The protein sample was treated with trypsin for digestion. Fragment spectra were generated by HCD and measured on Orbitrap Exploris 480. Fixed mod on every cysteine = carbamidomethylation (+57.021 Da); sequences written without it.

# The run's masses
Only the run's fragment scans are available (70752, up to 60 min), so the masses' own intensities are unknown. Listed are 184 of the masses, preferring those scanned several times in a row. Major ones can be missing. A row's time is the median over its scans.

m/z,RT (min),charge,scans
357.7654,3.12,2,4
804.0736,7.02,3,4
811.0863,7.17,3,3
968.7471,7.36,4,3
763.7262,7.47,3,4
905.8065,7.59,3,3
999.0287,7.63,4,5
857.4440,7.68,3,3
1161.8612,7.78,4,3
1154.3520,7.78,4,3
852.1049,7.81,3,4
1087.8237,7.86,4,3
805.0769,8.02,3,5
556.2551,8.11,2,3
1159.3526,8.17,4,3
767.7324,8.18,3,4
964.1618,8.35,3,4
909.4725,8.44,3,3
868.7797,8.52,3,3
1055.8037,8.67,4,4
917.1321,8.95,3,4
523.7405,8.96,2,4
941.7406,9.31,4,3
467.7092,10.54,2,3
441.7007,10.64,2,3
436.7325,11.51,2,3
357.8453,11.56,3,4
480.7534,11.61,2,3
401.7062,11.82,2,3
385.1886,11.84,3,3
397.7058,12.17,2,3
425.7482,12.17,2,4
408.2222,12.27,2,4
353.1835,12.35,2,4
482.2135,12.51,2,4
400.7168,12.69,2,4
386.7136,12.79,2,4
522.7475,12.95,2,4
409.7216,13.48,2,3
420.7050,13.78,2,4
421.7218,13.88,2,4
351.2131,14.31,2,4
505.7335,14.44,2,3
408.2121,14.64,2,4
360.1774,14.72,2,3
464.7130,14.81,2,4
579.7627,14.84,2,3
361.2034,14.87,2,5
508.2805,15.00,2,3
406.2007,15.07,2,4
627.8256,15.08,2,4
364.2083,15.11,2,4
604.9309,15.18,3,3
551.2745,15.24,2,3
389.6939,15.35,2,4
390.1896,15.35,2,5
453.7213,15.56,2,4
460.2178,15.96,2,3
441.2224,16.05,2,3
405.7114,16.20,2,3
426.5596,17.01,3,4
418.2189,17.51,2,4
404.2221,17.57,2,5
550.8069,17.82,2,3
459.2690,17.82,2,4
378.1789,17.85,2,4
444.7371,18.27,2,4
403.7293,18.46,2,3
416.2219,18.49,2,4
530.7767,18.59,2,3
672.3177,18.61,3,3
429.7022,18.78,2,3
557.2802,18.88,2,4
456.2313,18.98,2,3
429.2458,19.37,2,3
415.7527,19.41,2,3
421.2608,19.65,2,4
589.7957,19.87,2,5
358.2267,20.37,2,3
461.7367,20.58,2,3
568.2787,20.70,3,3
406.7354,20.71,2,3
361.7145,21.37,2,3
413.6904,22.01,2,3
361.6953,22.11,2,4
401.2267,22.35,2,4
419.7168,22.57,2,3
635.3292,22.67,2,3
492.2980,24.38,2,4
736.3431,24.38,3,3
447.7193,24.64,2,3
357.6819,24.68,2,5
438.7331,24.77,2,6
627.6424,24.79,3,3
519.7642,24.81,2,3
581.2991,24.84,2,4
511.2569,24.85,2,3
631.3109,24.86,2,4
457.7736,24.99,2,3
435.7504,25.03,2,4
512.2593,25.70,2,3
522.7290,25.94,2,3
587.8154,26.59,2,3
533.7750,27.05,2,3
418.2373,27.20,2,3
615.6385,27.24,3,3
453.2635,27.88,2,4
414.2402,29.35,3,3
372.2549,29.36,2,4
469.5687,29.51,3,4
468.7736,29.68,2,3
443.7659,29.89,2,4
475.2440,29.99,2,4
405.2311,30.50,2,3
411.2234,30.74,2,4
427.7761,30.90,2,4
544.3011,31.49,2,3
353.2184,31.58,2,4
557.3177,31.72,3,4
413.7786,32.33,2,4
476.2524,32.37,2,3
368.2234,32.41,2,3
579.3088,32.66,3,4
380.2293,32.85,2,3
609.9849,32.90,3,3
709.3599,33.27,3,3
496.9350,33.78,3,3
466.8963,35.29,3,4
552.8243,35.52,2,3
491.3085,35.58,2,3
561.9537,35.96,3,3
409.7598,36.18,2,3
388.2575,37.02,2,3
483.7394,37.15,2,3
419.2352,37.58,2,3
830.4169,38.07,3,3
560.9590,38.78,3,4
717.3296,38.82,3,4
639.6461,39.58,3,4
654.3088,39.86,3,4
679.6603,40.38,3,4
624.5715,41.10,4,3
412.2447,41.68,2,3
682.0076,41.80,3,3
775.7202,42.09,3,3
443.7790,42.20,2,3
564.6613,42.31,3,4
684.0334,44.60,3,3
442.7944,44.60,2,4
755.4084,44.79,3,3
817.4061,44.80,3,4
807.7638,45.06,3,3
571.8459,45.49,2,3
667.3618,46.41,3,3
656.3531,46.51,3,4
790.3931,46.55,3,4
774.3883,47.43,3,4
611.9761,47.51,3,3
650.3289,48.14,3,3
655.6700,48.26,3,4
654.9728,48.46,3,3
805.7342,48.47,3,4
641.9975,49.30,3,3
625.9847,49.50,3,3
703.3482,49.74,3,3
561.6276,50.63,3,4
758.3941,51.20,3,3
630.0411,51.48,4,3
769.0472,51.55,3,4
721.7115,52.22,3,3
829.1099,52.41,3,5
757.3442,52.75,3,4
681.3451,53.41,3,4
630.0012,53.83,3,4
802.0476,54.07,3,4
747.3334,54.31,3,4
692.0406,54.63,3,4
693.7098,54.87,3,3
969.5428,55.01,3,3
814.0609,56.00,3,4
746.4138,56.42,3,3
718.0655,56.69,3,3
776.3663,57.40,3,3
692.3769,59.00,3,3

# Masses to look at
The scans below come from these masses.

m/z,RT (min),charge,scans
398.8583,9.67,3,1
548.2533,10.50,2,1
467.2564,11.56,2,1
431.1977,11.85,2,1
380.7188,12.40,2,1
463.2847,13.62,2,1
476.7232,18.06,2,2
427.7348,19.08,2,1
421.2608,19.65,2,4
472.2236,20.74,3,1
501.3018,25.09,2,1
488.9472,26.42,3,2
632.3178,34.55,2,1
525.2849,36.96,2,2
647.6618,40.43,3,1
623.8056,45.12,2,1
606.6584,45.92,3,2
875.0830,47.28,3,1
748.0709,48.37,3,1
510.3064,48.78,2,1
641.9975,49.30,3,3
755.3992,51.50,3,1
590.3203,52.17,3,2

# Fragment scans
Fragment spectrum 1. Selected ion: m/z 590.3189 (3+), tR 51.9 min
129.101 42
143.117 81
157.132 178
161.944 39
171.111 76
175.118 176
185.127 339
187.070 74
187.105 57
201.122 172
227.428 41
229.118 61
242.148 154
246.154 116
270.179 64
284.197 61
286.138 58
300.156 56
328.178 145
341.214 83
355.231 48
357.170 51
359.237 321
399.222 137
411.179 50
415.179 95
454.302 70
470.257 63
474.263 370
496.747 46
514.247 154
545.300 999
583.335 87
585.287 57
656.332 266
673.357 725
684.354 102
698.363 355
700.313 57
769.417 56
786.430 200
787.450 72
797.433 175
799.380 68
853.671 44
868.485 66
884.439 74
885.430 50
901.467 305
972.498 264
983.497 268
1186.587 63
Top hit: IAVGLEDVADLQADLAR, confident, 99%
Peak assignments: [(175.118, "y1 +R"), (246.154, "y2 +A"), (359.237, "y3 +L"), (474.263, "y4 +D"), (545.300, "y5 +A"), (673.357, "y6 +Q"), (786.430, "y7 +L"), (901.467, "y8 +D"), (972.498, "y9 +A"), (1186.587, "y11 +DV"), (185.127, "b2 +IA"), (284.197, "b3 +V"), (341.214, "b4 +G"), (454.302, "b5 +L"), (583.335, "b6 +E"), (698.363, "b7 +D"), (797.433, "b8 +V"), (983.497, "b10 +AD"), (229.118, "y4-NH3++"), (656.332, "y6-NH3"), (328.178, "y6-H2O++"), (769.417, "y7-NH3"), (884.439, "y8-NH3"), (585.287, "y11-NH3++"), (157.132, "a2"), (143.117, "AV-CO internal"), (171.111, "AV internal"), (187.070, "AD internal"), (242.148, "LQ internal"), (270.179, "VGL internal"), (286.138, "DVA internal"), (399.222, "VGLE internal"), (415.179, "GLED internal")]

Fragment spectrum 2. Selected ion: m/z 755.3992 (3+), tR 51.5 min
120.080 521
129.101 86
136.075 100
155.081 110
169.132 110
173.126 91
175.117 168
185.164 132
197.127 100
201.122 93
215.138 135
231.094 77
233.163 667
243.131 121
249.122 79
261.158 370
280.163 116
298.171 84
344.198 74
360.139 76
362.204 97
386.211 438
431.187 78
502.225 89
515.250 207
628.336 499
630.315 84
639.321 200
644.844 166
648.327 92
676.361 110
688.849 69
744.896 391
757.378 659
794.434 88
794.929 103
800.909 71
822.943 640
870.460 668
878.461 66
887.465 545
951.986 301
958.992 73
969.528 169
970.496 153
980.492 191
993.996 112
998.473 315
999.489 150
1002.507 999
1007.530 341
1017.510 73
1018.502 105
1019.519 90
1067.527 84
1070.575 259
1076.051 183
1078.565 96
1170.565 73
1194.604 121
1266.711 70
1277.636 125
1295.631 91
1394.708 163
Top hit: unidentified

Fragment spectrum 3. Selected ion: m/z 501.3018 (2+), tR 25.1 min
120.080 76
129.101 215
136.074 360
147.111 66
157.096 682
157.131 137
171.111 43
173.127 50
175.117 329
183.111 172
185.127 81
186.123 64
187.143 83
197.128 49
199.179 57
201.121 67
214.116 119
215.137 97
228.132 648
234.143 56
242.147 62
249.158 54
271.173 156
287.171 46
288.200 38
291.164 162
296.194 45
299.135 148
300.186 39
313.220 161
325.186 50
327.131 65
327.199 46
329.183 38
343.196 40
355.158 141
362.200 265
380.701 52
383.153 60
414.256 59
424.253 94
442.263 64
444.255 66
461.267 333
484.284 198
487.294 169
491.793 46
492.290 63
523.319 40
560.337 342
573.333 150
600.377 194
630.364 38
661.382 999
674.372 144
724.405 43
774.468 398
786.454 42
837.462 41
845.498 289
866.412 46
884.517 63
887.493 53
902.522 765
Top hit: VGALTVVAGSK, confident, 99%
Peak assignments: [(147.111, "y1 +K"), (234.143, "y2 +S"), (291.164, "y3 +G"), (362.200, "y4 +A"), (461.267, "y5 +V"), (560.337, "y6 +V"), (661.382, "y7 +T"), (774.468, "y8 +L"), (845.498, "y9 +A"), (902.522, "y10 +G"), (157.096, "b2 +VG"), (228.132, "b3 +A"), (442.263, "b5 +LT"), (884.517, "y10-H2O"), (424.253, "b5-H2O"), (523.319, "b6-H2O"), (129.101, "a2"), (492.290, "p-H2O++"), (157.131, "AL-CO internal"), (171.111, "VA internal"), (173.127, "TV-CO internal"), (183.111, "TV-H2O internal"), (185.127, "AL internal"), (187.143, "LT-CO internal"), (197.128, "LT-H2O internal"), (201.121, "TV internal"), (215.137, "LT internal"), (242.147, "GAL internal"), (327.199, "VVAG internal"), (343.196, "GALT internal")]

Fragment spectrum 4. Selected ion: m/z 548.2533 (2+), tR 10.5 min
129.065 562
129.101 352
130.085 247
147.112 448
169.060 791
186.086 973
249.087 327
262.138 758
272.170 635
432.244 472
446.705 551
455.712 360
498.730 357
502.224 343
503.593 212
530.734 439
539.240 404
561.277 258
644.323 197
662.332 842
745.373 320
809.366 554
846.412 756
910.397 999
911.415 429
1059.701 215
Top hit: GQTM[+15.9949]TEAVDK, confident, 99%
Peak assignments: [(147.112, "y1 +K"), (262.138, "y2 +D"), (432.244, "y4 +AV"), (662.332, "y6 +TE"), (809.366, "y7 +M[+15.9949]"), (455.712, "y8++ +T"), (186.086, "b2 +GQ"), (129.101, "y1-H2O"), (130.085, "y1-NH3"), (644.323, "y6-H2O"), (745.373, "y7-CH4SO"), (846.412, "y8-CH4SO"), (446.705, "y8-H2O++"), (169.060, "b2-NH3"), (539.240, "p-H2O++"), (249.087, "TM[+15.9949] internal")]

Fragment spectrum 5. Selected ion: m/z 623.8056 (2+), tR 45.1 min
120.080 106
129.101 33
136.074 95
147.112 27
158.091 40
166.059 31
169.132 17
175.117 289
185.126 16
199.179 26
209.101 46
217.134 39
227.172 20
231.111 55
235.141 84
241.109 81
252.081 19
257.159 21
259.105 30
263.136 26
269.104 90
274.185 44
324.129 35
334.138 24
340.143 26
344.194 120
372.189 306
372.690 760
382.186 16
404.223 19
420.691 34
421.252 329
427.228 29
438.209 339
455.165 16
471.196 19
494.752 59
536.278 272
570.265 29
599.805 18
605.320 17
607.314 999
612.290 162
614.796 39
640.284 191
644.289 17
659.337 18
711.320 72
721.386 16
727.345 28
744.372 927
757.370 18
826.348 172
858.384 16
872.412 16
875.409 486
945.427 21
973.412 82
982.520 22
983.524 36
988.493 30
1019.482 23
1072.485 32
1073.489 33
Top hit: [-17.0265]-QFIMHADFVR, confident, 99%
Peak assignments: [(175.117, "y1 +R"), (274.185, "y2 +V"), (421.252, "y3 +F"), (536.278, "y4 +D"), (607.314, "y5 +A"), (744.372, "y6 +H"), (372.690, "y6++"), (875.409, "y7 +M"), (438.209, "y7++"), (988.493, "y8 +I"), (494.752, "y8++"), (259.105, "b2 +[-17.0265]-QF"), (372.189, "b3 +I"), (640.284, "b5 +MH"), (711.320, "b6 +A"), (826.348, "b7 +D"), (973.412, "b8 +F"), (1072.485, "b9 +V"), (158.091, "y1-NH3"), (257.159, "y2-NH3"), (404.223, "y3-NH3"), (727.345, "y6-NH3"), (858.384, "y7-NH3"), (231.111, "a2"), (344.194, "a3"), (612.290, "a5"), (614.796, "p-H2O++"), (209.101, "HA internal"), (241.109, "MH-CO internal"), (269.104, "MH internal"), (324.129, "HAD internal"), (334.138, "ADF internal"), (340.143, "MHA internal"), (382.186, "IMH internal"), (455.165, "MHAD internal"), (471.196, "HADF internal"), (120.080, "Imm-F"), (1073.489, "b9 isotope")]

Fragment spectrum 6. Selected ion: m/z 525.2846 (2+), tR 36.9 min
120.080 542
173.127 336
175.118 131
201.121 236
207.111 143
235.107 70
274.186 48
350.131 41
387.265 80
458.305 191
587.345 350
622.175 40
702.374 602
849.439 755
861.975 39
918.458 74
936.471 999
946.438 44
Top hit: ISFDEAIVR, confident, 99%
Peak assignments: [(175.118, "y1 +R"), (274.186, "y2 +V"), (387.265, "y3 +I"), (458.305, "y4 +A"), (587.345, "y5 +E"), (702.374, "y6 +D"), (849.439, "y7 +F"), (936.471, "y8 +S"), (201.121, "b2 +IS"), (918.458, "y8-H2O"), (173.127, "a2"), (207.111, "SF-CO internal"), (235.107, "SF internal"), (350.131, "SFD internal"), (120.080, "Imm-F")]

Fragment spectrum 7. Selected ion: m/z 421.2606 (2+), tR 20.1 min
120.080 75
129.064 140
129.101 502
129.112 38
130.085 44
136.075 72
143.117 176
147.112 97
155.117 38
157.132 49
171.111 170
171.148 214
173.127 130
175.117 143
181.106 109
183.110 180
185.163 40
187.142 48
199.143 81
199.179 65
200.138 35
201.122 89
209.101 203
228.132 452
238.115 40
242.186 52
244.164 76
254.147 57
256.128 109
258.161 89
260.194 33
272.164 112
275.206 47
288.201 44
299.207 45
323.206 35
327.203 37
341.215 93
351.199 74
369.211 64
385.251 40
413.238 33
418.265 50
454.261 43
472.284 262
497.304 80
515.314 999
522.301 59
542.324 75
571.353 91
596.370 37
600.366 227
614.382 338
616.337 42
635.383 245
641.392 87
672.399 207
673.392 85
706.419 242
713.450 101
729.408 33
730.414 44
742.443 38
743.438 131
Top hit: GAVVPGTIK, confident, 99%
Peak assignments: [(147.112, "y1 +K"), (260.194, "y2 +I"), (418.265, "y4 +GT"), (515.314, "y5 +P"), (258.161, "y5++"), (614.382, "y6 +V"), (713.450, "y7 +V"), (129.064, "b2 +GA"), (228.132, "b3 +V"), (327.203, "b4 +V"), (129.101, "y1-H2O"), (130.085, "y1-NH3"), (242.186, "y2-H2O"), (201.122, "y4-NH3++"), (497.304, "y5-H2O"), (596.370, "y6-H2O"), (200.138, "a3"), (299.207, "a4"), (238.115, "PGT-H2O internal"), (254.147, "VPG internal"), (256.128, "PGT internal"), (369.211, "PGTI internal")]

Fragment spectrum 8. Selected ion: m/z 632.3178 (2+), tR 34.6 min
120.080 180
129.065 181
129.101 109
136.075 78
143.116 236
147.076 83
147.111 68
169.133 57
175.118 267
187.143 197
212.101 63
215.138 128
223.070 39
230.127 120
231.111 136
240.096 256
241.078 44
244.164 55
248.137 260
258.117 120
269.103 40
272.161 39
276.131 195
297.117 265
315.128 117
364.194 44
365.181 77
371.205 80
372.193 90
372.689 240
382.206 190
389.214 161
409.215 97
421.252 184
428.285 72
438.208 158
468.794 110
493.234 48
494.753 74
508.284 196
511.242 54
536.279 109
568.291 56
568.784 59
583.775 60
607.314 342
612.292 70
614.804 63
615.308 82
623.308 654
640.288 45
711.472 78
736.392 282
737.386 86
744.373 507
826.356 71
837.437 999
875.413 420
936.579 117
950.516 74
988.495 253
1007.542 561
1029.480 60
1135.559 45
Relative to scan 5, this peptide measures about 17.02 Da heavier. Shared peaks include that scan's y4, y5, y6, y6++, y7, y7++, y8 and y8++. Moved by the same mass: scan 5's b2 to 276.131, b3 to 389.214.
Top hit: QFIMHADFVR, confident, 99%
Peak assignments: [(175.118, "y1 +R"), (421.252, "y3 +FV"), (536.279, "y4 +D"), (607.314, "y5 +A"), (744.373, "y6 +H"), (372.689, "y6++"), (875.413, "y7 +M"), (438.208, "y7++"), (988.495, "y8 +I"), (494.753, "y8++"), (1135.559, "y9 +F"), (568.291, "y9++"), (276.131, "b2 +QF"), (389.214, "b3 +I"), (371.205, "b3-H2O"), (372.193, "b3-NH3"), (640.288, "b5-NH3"), (826.356, "b7-NH3"), (248.137, "a2"), (623.308, "p-H2O++"), (269.103, "MH internal"), (120.080, "Imm-F")]

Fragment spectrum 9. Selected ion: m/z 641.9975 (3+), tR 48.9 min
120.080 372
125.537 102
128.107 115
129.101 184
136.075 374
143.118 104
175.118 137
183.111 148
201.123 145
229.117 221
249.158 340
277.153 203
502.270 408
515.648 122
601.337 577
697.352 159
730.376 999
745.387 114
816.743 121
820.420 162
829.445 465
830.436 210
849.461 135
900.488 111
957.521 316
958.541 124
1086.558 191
Top hit: YIAETFLEGAVEVNNVR, confident, 99%
Peak assignments: [(175.118, "y1 +R"), (502.270, "y4 +NNV"), (601.337, "y5 +V"), (730.376, "y6 +E"), (829.445, "y7 +V"), (900.488, "y8 +A"), (957.521, "y9 +G"), (1086.558, "y10 +E"), (277.153, "b2 +YI"), (820.420, "b7-H2O"), (249.158, "a2"), (201.123, "VE-CO internal"), (229.117, "VE internal"), (120.080, "Imm-F"), (136.075, "Imm-Y")]

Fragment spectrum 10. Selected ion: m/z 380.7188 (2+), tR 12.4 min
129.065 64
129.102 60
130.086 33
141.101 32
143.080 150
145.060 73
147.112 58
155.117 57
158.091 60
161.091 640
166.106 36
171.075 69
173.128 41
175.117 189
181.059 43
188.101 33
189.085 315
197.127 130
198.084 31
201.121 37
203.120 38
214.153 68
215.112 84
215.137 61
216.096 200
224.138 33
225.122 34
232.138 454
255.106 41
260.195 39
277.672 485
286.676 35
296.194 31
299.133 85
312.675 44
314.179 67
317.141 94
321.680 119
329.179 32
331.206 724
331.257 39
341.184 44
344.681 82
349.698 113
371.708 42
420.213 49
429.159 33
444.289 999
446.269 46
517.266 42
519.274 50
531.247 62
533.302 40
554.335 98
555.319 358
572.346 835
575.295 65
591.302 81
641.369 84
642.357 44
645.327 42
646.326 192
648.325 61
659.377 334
Top hit: TSQIVGR, confident, 99%
Peak assignments: [(175.117, "y1 +R"), (232.138, "y2 +G"), (331.206, "y3 +V"), (444.289, "y4 +I"), (572.346, "y5 +Q"), (286.676, "y5++"), (659.377, "y6 +S"), (189.085, "b2 +TS"), (317.141, "b3 +Q"), (158.091, "y1-NH3"), (215.112, "y2-NH3"), (314.179, "y3-NH3"), (555.319, "y5-NH3"), (641.369, "y6-H2O"), (642.357, "y6-NH3"), (321.680, "y6-NH3++"), (171.075, "b2-H2O"), (299.133, "b3-H2O"), (161.091, "a2"), (371.708, "p-H2O++"), (188.101, "SQ-CO internal"), (198.084, "SQ-H2O internal"), (216.096, "SQ internal"), (329.179, "SQI internal")]

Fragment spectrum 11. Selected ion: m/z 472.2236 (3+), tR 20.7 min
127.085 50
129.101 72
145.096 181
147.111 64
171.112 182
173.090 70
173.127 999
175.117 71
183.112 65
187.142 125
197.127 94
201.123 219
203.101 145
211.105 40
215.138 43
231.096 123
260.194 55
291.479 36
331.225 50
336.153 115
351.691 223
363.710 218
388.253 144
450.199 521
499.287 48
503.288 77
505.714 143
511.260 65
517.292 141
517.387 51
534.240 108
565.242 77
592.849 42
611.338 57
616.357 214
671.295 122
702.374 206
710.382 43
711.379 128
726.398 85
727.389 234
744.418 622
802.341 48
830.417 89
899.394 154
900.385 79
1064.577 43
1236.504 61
Top hit: ATLTEPMHNGMGR, confident, 99%
Peak assignments: [(175.117, "y1 +R"), (534.240, "y5"), (671.295, "y6 +H"), (336.153, "y6++"), (802.341, "y7 +M"), (899.394, "y8 +P"), (450.199, "y8++"), (565.242, "y10++ +TE"), (173.090, "b2 +AT"), (505.714, "y9-H2O++"), (145.096, "a2")]

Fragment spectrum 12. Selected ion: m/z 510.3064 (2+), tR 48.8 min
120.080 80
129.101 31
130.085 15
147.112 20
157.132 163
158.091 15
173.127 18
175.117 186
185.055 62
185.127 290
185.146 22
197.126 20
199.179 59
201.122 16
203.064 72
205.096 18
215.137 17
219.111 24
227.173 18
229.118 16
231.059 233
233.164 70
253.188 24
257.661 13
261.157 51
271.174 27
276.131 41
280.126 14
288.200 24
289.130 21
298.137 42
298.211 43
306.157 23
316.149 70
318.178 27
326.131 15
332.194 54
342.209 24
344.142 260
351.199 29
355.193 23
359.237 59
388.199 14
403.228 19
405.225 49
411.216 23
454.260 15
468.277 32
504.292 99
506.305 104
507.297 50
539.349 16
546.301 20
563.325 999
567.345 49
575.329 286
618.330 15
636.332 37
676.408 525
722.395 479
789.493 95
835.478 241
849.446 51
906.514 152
Top hit: IAIFAVVMR, confident, 99%
Peak assignments: [(175.117, "y1 +R"), (306.157, "y2 +M"), (405.225, "y3 +V"), (504.292, "y4 +V"), (575.329, "y5 +A"), (722.395, "y6 +F"), (835.478, "y7 +I"), (906.514, "y8 +A"), (185.127, "b2 +IA"), (298.211, "b3 +I"), (158.091, "y1-NH3"), (289.130, "y2-NH3"), (388.199, "y3-NH3"), (157.132, "a2"), (318.178, "FAV internal"), (332.194, "AIF internal"), (403.228, "AIFA internal"), (120.080, "Imm-F")]
Probable second peptide in the scan: DDLLGFALR, charge 2, m/z 510.28; its peaks: b2 231.059, y2 288.200, b3 344.142, y3 359.237, y4 506.305, y5 563.325, y6 676.408, y7 789.493

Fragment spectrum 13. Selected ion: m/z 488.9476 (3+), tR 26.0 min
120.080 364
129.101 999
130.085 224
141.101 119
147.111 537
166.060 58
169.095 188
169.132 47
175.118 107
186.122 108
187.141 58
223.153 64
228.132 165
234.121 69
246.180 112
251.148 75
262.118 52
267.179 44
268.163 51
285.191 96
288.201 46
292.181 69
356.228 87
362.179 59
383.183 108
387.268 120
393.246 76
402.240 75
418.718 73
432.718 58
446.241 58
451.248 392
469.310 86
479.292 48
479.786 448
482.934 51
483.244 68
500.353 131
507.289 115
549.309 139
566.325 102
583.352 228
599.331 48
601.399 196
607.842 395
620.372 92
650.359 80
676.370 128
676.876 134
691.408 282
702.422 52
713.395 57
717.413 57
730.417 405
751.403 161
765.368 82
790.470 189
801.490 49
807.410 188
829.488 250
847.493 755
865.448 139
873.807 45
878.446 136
Top hit: LHNRDEVTLVLR, confident, 99%
Peak assignments: [(175.118, "y1 +R"), (288.201, "y2 +L"), (387.268, "y3 +V"), (500.353, "y4 +L"), (601.399, "y5 +T"), (607.842, "y10++"), (676.370, "y11++ +H"), (451.248, "y11+++"), (251.148, "b2 +LH"), (383.183, "b6++"), (432.718, "b7++ +V"), (483.244, "b8++ +T"), (599.331, "y10-NH3++"), (223.153, "a2"), (676.876, "y11++ isotope")]

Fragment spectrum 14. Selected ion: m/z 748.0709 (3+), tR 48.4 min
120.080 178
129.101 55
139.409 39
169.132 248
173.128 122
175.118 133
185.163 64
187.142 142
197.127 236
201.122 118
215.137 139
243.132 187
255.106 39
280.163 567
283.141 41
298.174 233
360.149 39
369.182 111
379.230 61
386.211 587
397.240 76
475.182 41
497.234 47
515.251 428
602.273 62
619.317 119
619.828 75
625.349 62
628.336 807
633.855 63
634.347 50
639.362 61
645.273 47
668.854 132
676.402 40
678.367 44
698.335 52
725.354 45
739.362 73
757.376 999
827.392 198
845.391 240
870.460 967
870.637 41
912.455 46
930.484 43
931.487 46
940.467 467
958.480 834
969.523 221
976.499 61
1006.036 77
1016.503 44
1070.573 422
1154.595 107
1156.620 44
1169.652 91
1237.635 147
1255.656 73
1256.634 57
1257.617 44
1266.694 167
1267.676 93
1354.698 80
Top hit: IFTEEGVSIPVTVIEIEPNR, probable, 95% or ITFEEGVSIPVTVIEIEPNR, unlikely, 5%
The peaks leave doubt about the order of one residue pair.
Peak assignments (best match): [(175.118, "y1 +R"), (386.211, "y3 +PN"), (515.251, "y4 +E"), (628.336, "y5 +I"), (757.376, "y6 +E"), (870.460, "y7 +I"), (969.523, "y8 +V"), (1070.573, "y9 +T"), (1169.652, "y10 +V"), (1266.694, "y11 +P"), (633.855, "y11++"), (976.499, "b9"), (369.182, "y3-NH3"), (739.362, "y6-H2O"), (602.273, "b5-H2O"), (845.391, "b8-H2O"), (958.480, "b9-H2O"), (1154.595, "b11-H2O"), (1255.656, "b12-H2O"), (169.132, "PV-CO internal"), (173.128, "SI-CO internal"), (197.127, "PV internal"), (201.122, "SI internal"), (215.137, "IE-CO internal"), (243.132, "IE internal"), (280.163, "SIP-H2O internal"), (298.174, "SIP internal"), (397.240, "VSIP internal"), (639.362, "PVTVIE internal"), (120.080, "Imm-F")]

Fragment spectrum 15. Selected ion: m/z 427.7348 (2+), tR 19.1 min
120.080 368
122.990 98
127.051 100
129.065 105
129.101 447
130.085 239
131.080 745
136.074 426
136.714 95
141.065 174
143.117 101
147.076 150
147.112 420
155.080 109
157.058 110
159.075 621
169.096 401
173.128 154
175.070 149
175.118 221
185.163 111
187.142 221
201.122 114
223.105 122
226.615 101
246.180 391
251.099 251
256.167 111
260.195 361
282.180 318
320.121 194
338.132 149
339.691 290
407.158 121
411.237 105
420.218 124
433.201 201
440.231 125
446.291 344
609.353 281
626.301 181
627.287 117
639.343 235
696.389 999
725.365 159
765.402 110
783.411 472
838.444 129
Top hit: ASSYSIVK, confident, 99%
Peak assignments: [(147.112, "y1 +K"), (246.180, "y2 +V"), (446.291, "y4 +SI"), (609.353, "y5 +Y"), (696.389, "y6 +S"), (783.411, "y7 +S"), (159.075, "b2 +AS"), (129.101, "y1-H2O"), (130.085, "y1-NH3"), (339.691, "y6-H2O++"), (765.402, "y7-H2O"), (141.065, "b2-H2O"), (131.080, "a2"), (147.076, "SS-CO internal"), (157.058, "SS-H2O internal"), (173.128, "SI-CO internal"), (175.070, "SS internal"), (201.122, "SI internal"), (223.105, "SY-CO internal"), (251.099, "SY internal"), (320.121, "SSY-H2O internal"), (338.132, "SSY internal"), (136.074, "Imm-Y")]

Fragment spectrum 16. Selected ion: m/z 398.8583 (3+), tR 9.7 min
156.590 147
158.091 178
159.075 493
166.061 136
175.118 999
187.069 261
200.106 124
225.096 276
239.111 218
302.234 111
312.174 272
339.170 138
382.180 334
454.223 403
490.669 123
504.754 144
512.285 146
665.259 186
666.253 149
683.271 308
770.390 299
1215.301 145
Top hit: DATHGNSLSHR, confident, 99%
Peak assignments: [(175.118, "y1 +R"), (312.174, "y2 +H"), (156.590, "y2++"), (200.106, "y3++ +S"), (512.285, "y4 +L"), (770.390, "y7 +GNS"), (454.223, "y8++ +H"), (504.754, "y9++ +T"), (187.069, "b2 +DA"), (683.271, "b7"), (158.091, "y1-NH3"), (382.180, "y3-NH3"), (665.259, "b7-H2O"), (666.253, "b7-NH3"), (159.075, "a2"), (225.096, "SH internal"), (239.111, "TH internal")]

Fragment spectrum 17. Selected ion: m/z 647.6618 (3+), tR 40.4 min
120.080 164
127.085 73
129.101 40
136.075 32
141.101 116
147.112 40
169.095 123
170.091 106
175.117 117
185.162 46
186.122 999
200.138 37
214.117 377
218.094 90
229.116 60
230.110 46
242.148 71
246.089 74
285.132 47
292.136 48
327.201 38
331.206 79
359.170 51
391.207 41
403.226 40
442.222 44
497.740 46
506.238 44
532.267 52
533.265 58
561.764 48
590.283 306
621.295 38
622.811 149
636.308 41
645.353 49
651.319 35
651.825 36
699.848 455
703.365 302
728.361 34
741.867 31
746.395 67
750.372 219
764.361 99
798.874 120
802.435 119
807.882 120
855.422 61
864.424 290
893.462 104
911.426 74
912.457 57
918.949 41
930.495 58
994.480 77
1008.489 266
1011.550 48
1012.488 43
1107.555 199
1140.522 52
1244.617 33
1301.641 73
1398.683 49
Top hit: NVIDTPGHVDFTIEVER, confident, 99%
Peak assignments: [(175.117, "y1 +R"), (403.226, "y3 +VE"), (532.267, "y4 +E"), (645.353, "y5 +I"), (746.395, "y6 +T"), (893.462, "y7 +F"), (1008.489, "y8 +D"), (1107.555, "y9 +V"), (1244.617, "y10 +H"), (622.811, "y10++"), (1301.641, "y11 +G"), (651.319, "y11++"), (1398.683, "y12 +P"), (699.848, "y12++"), (750.372, "y13++ +T"), (807.882, "y14++ +D"), (864.424, "y15++ +I"), (214.117, "b2 +NV"), (327.201, "b3 +I"), (442.222, "b4 +D"), (798.874, "y14-H2O++"), (855.422, "y15-H2O++"), (186.122, "a2"), (229.116, "ID internal"), (292.136, "PGH internal"), (391.207, "PGHV internal"), (120.080, "Imm-F"), (651.825, "y11++ isotope")]

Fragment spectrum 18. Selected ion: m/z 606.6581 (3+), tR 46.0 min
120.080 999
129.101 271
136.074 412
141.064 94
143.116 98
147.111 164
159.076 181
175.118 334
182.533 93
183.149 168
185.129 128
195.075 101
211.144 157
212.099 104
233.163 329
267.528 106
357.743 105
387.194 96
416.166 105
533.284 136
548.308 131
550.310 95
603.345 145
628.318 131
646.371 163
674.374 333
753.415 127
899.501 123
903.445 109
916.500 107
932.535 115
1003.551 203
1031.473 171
Top hit: unknown

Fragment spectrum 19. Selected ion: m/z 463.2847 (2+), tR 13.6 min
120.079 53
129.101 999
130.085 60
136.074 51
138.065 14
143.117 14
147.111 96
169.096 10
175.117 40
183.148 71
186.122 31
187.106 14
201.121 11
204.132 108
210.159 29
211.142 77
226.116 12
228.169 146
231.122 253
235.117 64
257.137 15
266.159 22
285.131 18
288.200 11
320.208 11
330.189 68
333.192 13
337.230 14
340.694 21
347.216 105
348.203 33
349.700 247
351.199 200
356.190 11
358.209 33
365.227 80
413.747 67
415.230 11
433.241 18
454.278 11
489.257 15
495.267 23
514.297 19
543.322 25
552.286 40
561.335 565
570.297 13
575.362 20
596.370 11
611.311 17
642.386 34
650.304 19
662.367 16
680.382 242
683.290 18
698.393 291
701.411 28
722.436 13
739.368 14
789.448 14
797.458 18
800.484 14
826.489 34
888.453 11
Top hit: VKHPIFGK, confident, 99%
Peak assignments: [(147.111, "y1 +K"), (204.132, "y2 +G"), (351.199, "y3 +F"), (561.335, "y5 +PI"), (698.393, "y6 +H"), (349.700, "y6++"), (826.489, "y7 +K"), (413.747, "y7++"), (228.169, "b2 +VK"), (365.227, "b3 +H"), (575.362, "b5 +PI"), (129.101, "y1-H2O"), (130.085, "y1-NH3"), (186.122, "y2-H2O"), (187.106, "y2-NH3"), (333.192, "y3-H2O"), (210.159, "b2-H2O"), (211.142, "b2-NH3"), (347.216, "b3-H2O"), (348.203, "b3-NH3"), (337.230, "a3"), (454.278, "p-H2O++"), (235.117, "HP internal"), (266.159, "KH internal"), (358.209, "PIF internal"), (415.230, "PIFG internal"), (495.267, "HPIF internal"), (120.079, "Imm-F")]

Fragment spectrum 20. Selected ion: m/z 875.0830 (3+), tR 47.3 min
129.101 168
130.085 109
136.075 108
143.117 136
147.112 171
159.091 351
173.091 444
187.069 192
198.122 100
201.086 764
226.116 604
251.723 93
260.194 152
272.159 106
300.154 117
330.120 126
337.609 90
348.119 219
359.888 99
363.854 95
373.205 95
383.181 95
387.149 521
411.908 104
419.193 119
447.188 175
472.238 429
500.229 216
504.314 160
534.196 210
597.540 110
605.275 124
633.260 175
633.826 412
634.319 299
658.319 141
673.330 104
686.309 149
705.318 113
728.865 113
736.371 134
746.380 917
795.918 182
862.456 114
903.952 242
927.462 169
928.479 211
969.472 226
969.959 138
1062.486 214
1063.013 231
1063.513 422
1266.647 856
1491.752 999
Top hit: AEEGIWMTDVPQPELGHNDIMIK, probable, 90%
Peak assignments: [(147.112, "y1 +K"), (260.194, "y2 +I"), (504.314, "y4 +IM"), (927.462, "y8"), (1266.647, "y11 +PEL"), (633.826, "y11++"), (1491.752, "y13 +PQ"), (746.380, "y13++"), (795.918, "y14++ +V"), (903.952, "y16++ +TD"), (969.472, "y17++ +M"), (201.086, "b2 +AE"), (387.149, "b4 +EG"), (500.229, "b5 +I"), (686.309, "b6 +W"), (129.101, "y1-H2O"), (130.085, "y1-NH3"), (173.091, "a2"), (472.238, "a5"), (658.319, "a6"), (187.069, "EG internal"), (198.122, "PQ-CO internal"), (226.116, "PQ internal"), (300.154, "EGI internal"), (348.119, "MTD internal"), (447.188, "MTDV internal"), (534.196, "WMTD internal"), (159.091, "Imm-W")]

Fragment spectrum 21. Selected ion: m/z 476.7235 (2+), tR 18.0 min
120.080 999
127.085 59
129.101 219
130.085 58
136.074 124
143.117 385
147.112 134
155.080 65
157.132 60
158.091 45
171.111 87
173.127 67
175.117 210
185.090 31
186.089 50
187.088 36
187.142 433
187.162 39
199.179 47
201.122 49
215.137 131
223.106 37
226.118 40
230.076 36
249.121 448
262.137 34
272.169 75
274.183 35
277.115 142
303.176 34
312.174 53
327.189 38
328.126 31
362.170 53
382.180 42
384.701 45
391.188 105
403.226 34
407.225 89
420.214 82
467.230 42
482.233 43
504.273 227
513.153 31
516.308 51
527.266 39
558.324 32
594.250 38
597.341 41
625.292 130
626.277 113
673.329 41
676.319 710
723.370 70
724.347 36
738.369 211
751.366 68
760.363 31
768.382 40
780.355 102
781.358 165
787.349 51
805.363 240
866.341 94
Top hit: FEGDISER, confident, 98%
Peak assignments: [(175.117, "y1 +R"), (391.188, "y3 +SE"), (504.273, "y4 +I"), (676.319, "y6 +GD"), (805.363, "y7 +E"), (277.115, "b2 +FE"), (158.091, "y1-NH3"), (787.349, "y7-H2O"), (249.121, "a2"), (173.127, "IS-CO internal"), (201.122, "IS internal"), (120.080, "Imm-F")]

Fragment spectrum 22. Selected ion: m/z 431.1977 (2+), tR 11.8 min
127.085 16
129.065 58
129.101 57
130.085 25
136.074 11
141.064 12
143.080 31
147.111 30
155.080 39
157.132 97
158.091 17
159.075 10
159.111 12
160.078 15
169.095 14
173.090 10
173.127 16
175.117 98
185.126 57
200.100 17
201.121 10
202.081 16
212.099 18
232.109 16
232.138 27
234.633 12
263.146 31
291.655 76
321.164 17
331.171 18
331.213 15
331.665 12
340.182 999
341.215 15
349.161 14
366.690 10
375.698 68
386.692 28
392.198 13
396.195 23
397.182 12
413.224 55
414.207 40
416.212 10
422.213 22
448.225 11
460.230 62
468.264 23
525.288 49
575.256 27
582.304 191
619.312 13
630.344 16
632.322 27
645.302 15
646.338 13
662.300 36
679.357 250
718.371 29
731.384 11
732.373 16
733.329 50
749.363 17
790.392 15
Top hit: GAASDGPMR, probable, 90%
Peak assignments: [(175.117, "y1 +R"), (460.230, "y4 +GPM"), (575.256, "y5 +D"), (733.329, "y7 +AS"), (129.065, "b2 +GA"), (200.100, "b3 +A"), (158.091, "y1-NH3")]

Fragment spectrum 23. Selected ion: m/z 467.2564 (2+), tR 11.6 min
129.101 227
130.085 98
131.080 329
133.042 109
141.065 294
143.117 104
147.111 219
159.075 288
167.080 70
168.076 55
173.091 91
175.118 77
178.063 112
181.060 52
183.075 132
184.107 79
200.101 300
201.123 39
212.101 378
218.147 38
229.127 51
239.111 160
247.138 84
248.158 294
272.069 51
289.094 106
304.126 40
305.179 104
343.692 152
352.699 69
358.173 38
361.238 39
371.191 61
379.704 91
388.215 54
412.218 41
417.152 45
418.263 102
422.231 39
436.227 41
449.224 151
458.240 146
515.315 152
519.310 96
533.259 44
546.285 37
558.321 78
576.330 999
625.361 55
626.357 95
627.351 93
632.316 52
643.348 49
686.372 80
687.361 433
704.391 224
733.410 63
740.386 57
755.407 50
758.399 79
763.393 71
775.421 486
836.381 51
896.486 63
Top hit: GTAQGTGLTK, probable, 90%
Peak assignments: [(147.111, "y1 +K"), (248.158, "y2 +T"), (361.238, "y3 +L"), (418.263, "y4 +G"), (519.310, "y5 +T"), (576.330, "y6 +G"), (704.391, "y7 +Q"), (352.699, "y7++"), (775.421, "y8 +A"), (388.215, "y8++"), (159.075, "b2 +GT"), (358.173, "b4 +AQ"), (129.101, "y1-H2O"), (130.085, "y1-NH3"), (558.321, "y6-H2O"), (686.372, "y7-H2O"), (687.361, "y7-NH3"), (343.692, "y7-H2O++"), (758.399, "y8-NH3"), (379.704, "y8-NH3++"), (141.065, "b2-H2O"), (212.101, "b3-H2O"), (131.080, "a2"), (458.240, "p-H2O++"), (173.091, "TA internal"), (200.101, "AQ internal")]

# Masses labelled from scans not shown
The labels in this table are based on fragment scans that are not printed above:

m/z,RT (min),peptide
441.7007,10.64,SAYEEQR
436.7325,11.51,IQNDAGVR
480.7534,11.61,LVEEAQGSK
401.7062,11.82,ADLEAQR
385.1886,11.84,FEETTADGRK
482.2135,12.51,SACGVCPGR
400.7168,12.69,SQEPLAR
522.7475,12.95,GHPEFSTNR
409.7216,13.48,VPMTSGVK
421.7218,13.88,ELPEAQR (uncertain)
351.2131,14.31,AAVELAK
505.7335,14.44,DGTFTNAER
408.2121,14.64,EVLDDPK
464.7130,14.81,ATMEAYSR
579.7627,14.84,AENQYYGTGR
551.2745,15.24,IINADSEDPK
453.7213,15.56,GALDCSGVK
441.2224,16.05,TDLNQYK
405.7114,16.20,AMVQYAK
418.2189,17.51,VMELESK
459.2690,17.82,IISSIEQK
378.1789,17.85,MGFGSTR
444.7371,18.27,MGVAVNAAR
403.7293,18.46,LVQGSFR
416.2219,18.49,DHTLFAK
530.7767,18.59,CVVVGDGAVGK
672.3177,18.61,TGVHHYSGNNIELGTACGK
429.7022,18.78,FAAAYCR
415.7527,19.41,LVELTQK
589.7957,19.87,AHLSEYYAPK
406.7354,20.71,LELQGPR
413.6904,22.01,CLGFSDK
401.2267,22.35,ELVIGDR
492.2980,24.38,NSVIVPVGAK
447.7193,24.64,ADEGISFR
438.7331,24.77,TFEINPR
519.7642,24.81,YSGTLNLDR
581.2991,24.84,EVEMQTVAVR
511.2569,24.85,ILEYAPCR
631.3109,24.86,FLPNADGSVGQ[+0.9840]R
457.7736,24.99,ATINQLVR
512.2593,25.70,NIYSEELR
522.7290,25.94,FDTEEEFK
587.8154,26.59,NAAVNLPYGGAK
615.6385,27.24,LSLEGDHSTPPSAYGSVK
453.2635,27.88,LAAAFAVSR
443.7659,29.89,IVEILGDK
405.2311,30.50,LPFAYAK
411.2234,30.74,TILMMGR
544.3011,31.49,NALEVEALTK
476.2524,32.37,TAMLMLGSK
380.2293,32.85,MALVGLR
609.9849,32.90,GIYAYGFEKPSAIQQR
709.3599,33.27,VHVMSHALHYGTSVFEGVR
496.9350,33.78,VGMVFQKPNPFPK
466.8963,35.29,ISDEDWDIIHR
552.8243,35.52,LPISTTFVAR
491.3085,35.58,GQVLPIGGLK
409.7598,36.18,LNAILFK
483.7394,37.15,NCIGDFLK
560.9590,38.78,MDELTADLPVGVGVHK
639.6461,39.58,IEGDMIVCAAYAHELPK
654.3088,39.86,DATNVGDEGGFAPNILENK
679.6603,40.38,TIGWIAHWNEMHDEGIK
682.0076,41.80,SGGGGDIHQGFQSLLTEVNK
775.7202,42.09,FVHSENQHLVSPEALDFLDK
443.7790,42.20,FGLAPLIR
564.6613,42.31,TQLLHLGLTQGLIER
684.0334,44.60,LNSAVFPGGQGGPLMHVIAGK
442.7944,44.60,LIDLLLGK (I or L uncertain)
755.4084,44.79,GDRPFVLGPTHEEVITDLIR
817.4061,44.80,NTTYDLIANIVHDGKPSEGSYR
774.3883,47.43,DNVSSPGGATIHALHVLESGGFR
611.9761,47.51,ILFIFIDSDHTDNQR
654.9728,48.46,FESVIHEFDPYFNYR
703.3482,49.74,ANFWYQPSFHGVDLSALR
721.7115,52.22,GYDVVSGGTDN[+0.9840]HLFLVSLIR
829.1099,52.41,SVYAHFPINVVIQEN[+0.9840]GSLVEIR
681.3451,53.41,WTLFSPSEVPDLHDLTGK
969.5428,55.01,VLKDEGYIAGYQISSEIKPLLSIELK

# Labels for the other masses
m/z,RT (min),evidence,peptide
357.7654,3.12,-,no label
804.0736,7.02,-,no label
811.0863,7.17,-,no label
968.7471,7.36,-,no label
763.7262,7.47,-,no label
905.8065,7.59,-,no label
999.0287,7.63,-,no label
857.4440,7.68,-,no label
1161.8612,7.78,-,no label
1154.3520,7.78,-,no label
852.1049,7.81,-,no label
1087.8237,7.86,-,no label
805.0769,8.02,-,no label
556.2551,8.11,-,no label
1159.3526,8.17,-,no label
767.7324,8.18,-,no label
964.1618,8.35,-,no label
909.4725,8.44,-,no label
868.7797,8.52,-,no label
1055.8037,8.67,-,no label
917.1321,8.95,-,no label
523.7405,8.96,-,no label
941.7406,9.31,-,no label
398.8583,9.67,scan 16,DATHGNSLSHR
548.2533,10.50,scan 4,GQTM[+15.9949]TEAVDK
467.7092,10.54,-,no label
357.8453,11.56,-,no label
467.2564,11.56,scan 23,GTAQGTGLTK
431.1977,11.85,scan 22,GAASDGPMR
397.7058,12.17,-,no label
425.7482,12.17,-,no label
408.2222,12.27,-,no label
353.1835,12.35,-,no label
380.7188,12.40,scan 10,TSQIVGR
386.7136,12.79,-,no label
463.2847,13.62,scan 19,VKHPIFGK
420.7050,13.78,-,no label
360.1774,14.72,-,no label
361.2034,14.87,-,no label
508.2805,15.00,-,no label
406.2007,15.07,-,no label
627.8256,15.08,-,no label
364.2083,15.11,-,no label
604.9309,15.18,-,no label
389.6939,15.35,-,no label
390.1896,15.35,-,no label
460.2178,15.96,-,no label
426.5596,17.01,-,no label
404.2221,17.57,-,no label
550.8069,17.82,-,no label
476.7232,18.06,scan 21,FEGDISER
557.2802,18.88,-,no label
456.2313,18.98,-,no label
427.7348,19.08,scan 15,ASSYSIVK
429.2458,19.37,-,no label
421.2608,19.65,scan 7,GAVVPGTIK
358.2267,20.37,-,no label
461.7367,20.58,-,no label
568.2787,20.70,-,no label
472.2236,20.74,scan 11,ATLTEPMHNGMGR
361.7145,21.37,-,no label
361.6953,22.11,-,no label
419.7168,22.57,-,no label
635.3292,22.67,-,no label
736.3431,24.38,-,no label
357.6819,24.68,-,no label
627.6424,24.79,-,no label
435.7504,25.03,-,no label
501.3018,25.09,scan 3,VGALTVVAGSK
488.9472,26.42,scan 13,LHNRDEVTLVLR
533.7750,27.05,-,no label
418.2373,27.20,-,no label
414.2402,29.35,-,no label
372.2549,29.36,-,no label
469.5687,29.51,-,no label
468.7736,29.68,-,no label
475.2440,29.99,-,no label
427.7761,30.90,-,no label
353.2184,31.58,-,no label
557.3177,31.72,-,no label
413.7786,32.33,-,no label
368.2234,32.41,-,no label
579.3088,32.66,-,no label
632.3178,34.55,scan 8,QFIMHADFVR
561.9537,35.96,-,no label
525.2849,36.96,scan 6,ISFDEAIVR
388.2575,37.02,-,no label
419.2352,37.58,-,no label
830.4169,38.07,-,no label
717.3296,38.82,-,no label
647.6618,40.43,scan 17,NVIDTPGHVDFTIEVER
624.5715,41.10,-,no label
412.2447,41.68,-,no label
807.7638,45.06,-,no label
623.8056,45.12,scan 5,[-17.0265]-QFIMHADFVR
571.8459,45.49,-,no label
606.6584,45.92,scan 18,no label
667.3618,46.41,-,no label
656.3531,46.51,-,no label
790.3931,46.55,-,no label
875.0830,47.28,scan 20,AEEGIWMTDVPQPELGHNDIMIK
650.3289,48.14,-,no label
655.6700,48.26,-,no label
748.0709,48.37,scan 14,IFTEEGVSIPVTVIEIEPNR
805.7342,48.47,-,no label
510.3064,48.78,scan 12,IAIFAVVMR
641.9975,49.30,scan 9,YIAETFLEGAVEVNNVR
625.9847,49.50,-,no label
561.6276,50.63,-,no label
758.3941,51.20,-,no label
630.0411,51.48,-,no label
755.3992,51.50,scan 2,no label
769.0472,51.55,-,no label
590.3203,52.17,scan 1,IAVGLEDVADLQADLAR
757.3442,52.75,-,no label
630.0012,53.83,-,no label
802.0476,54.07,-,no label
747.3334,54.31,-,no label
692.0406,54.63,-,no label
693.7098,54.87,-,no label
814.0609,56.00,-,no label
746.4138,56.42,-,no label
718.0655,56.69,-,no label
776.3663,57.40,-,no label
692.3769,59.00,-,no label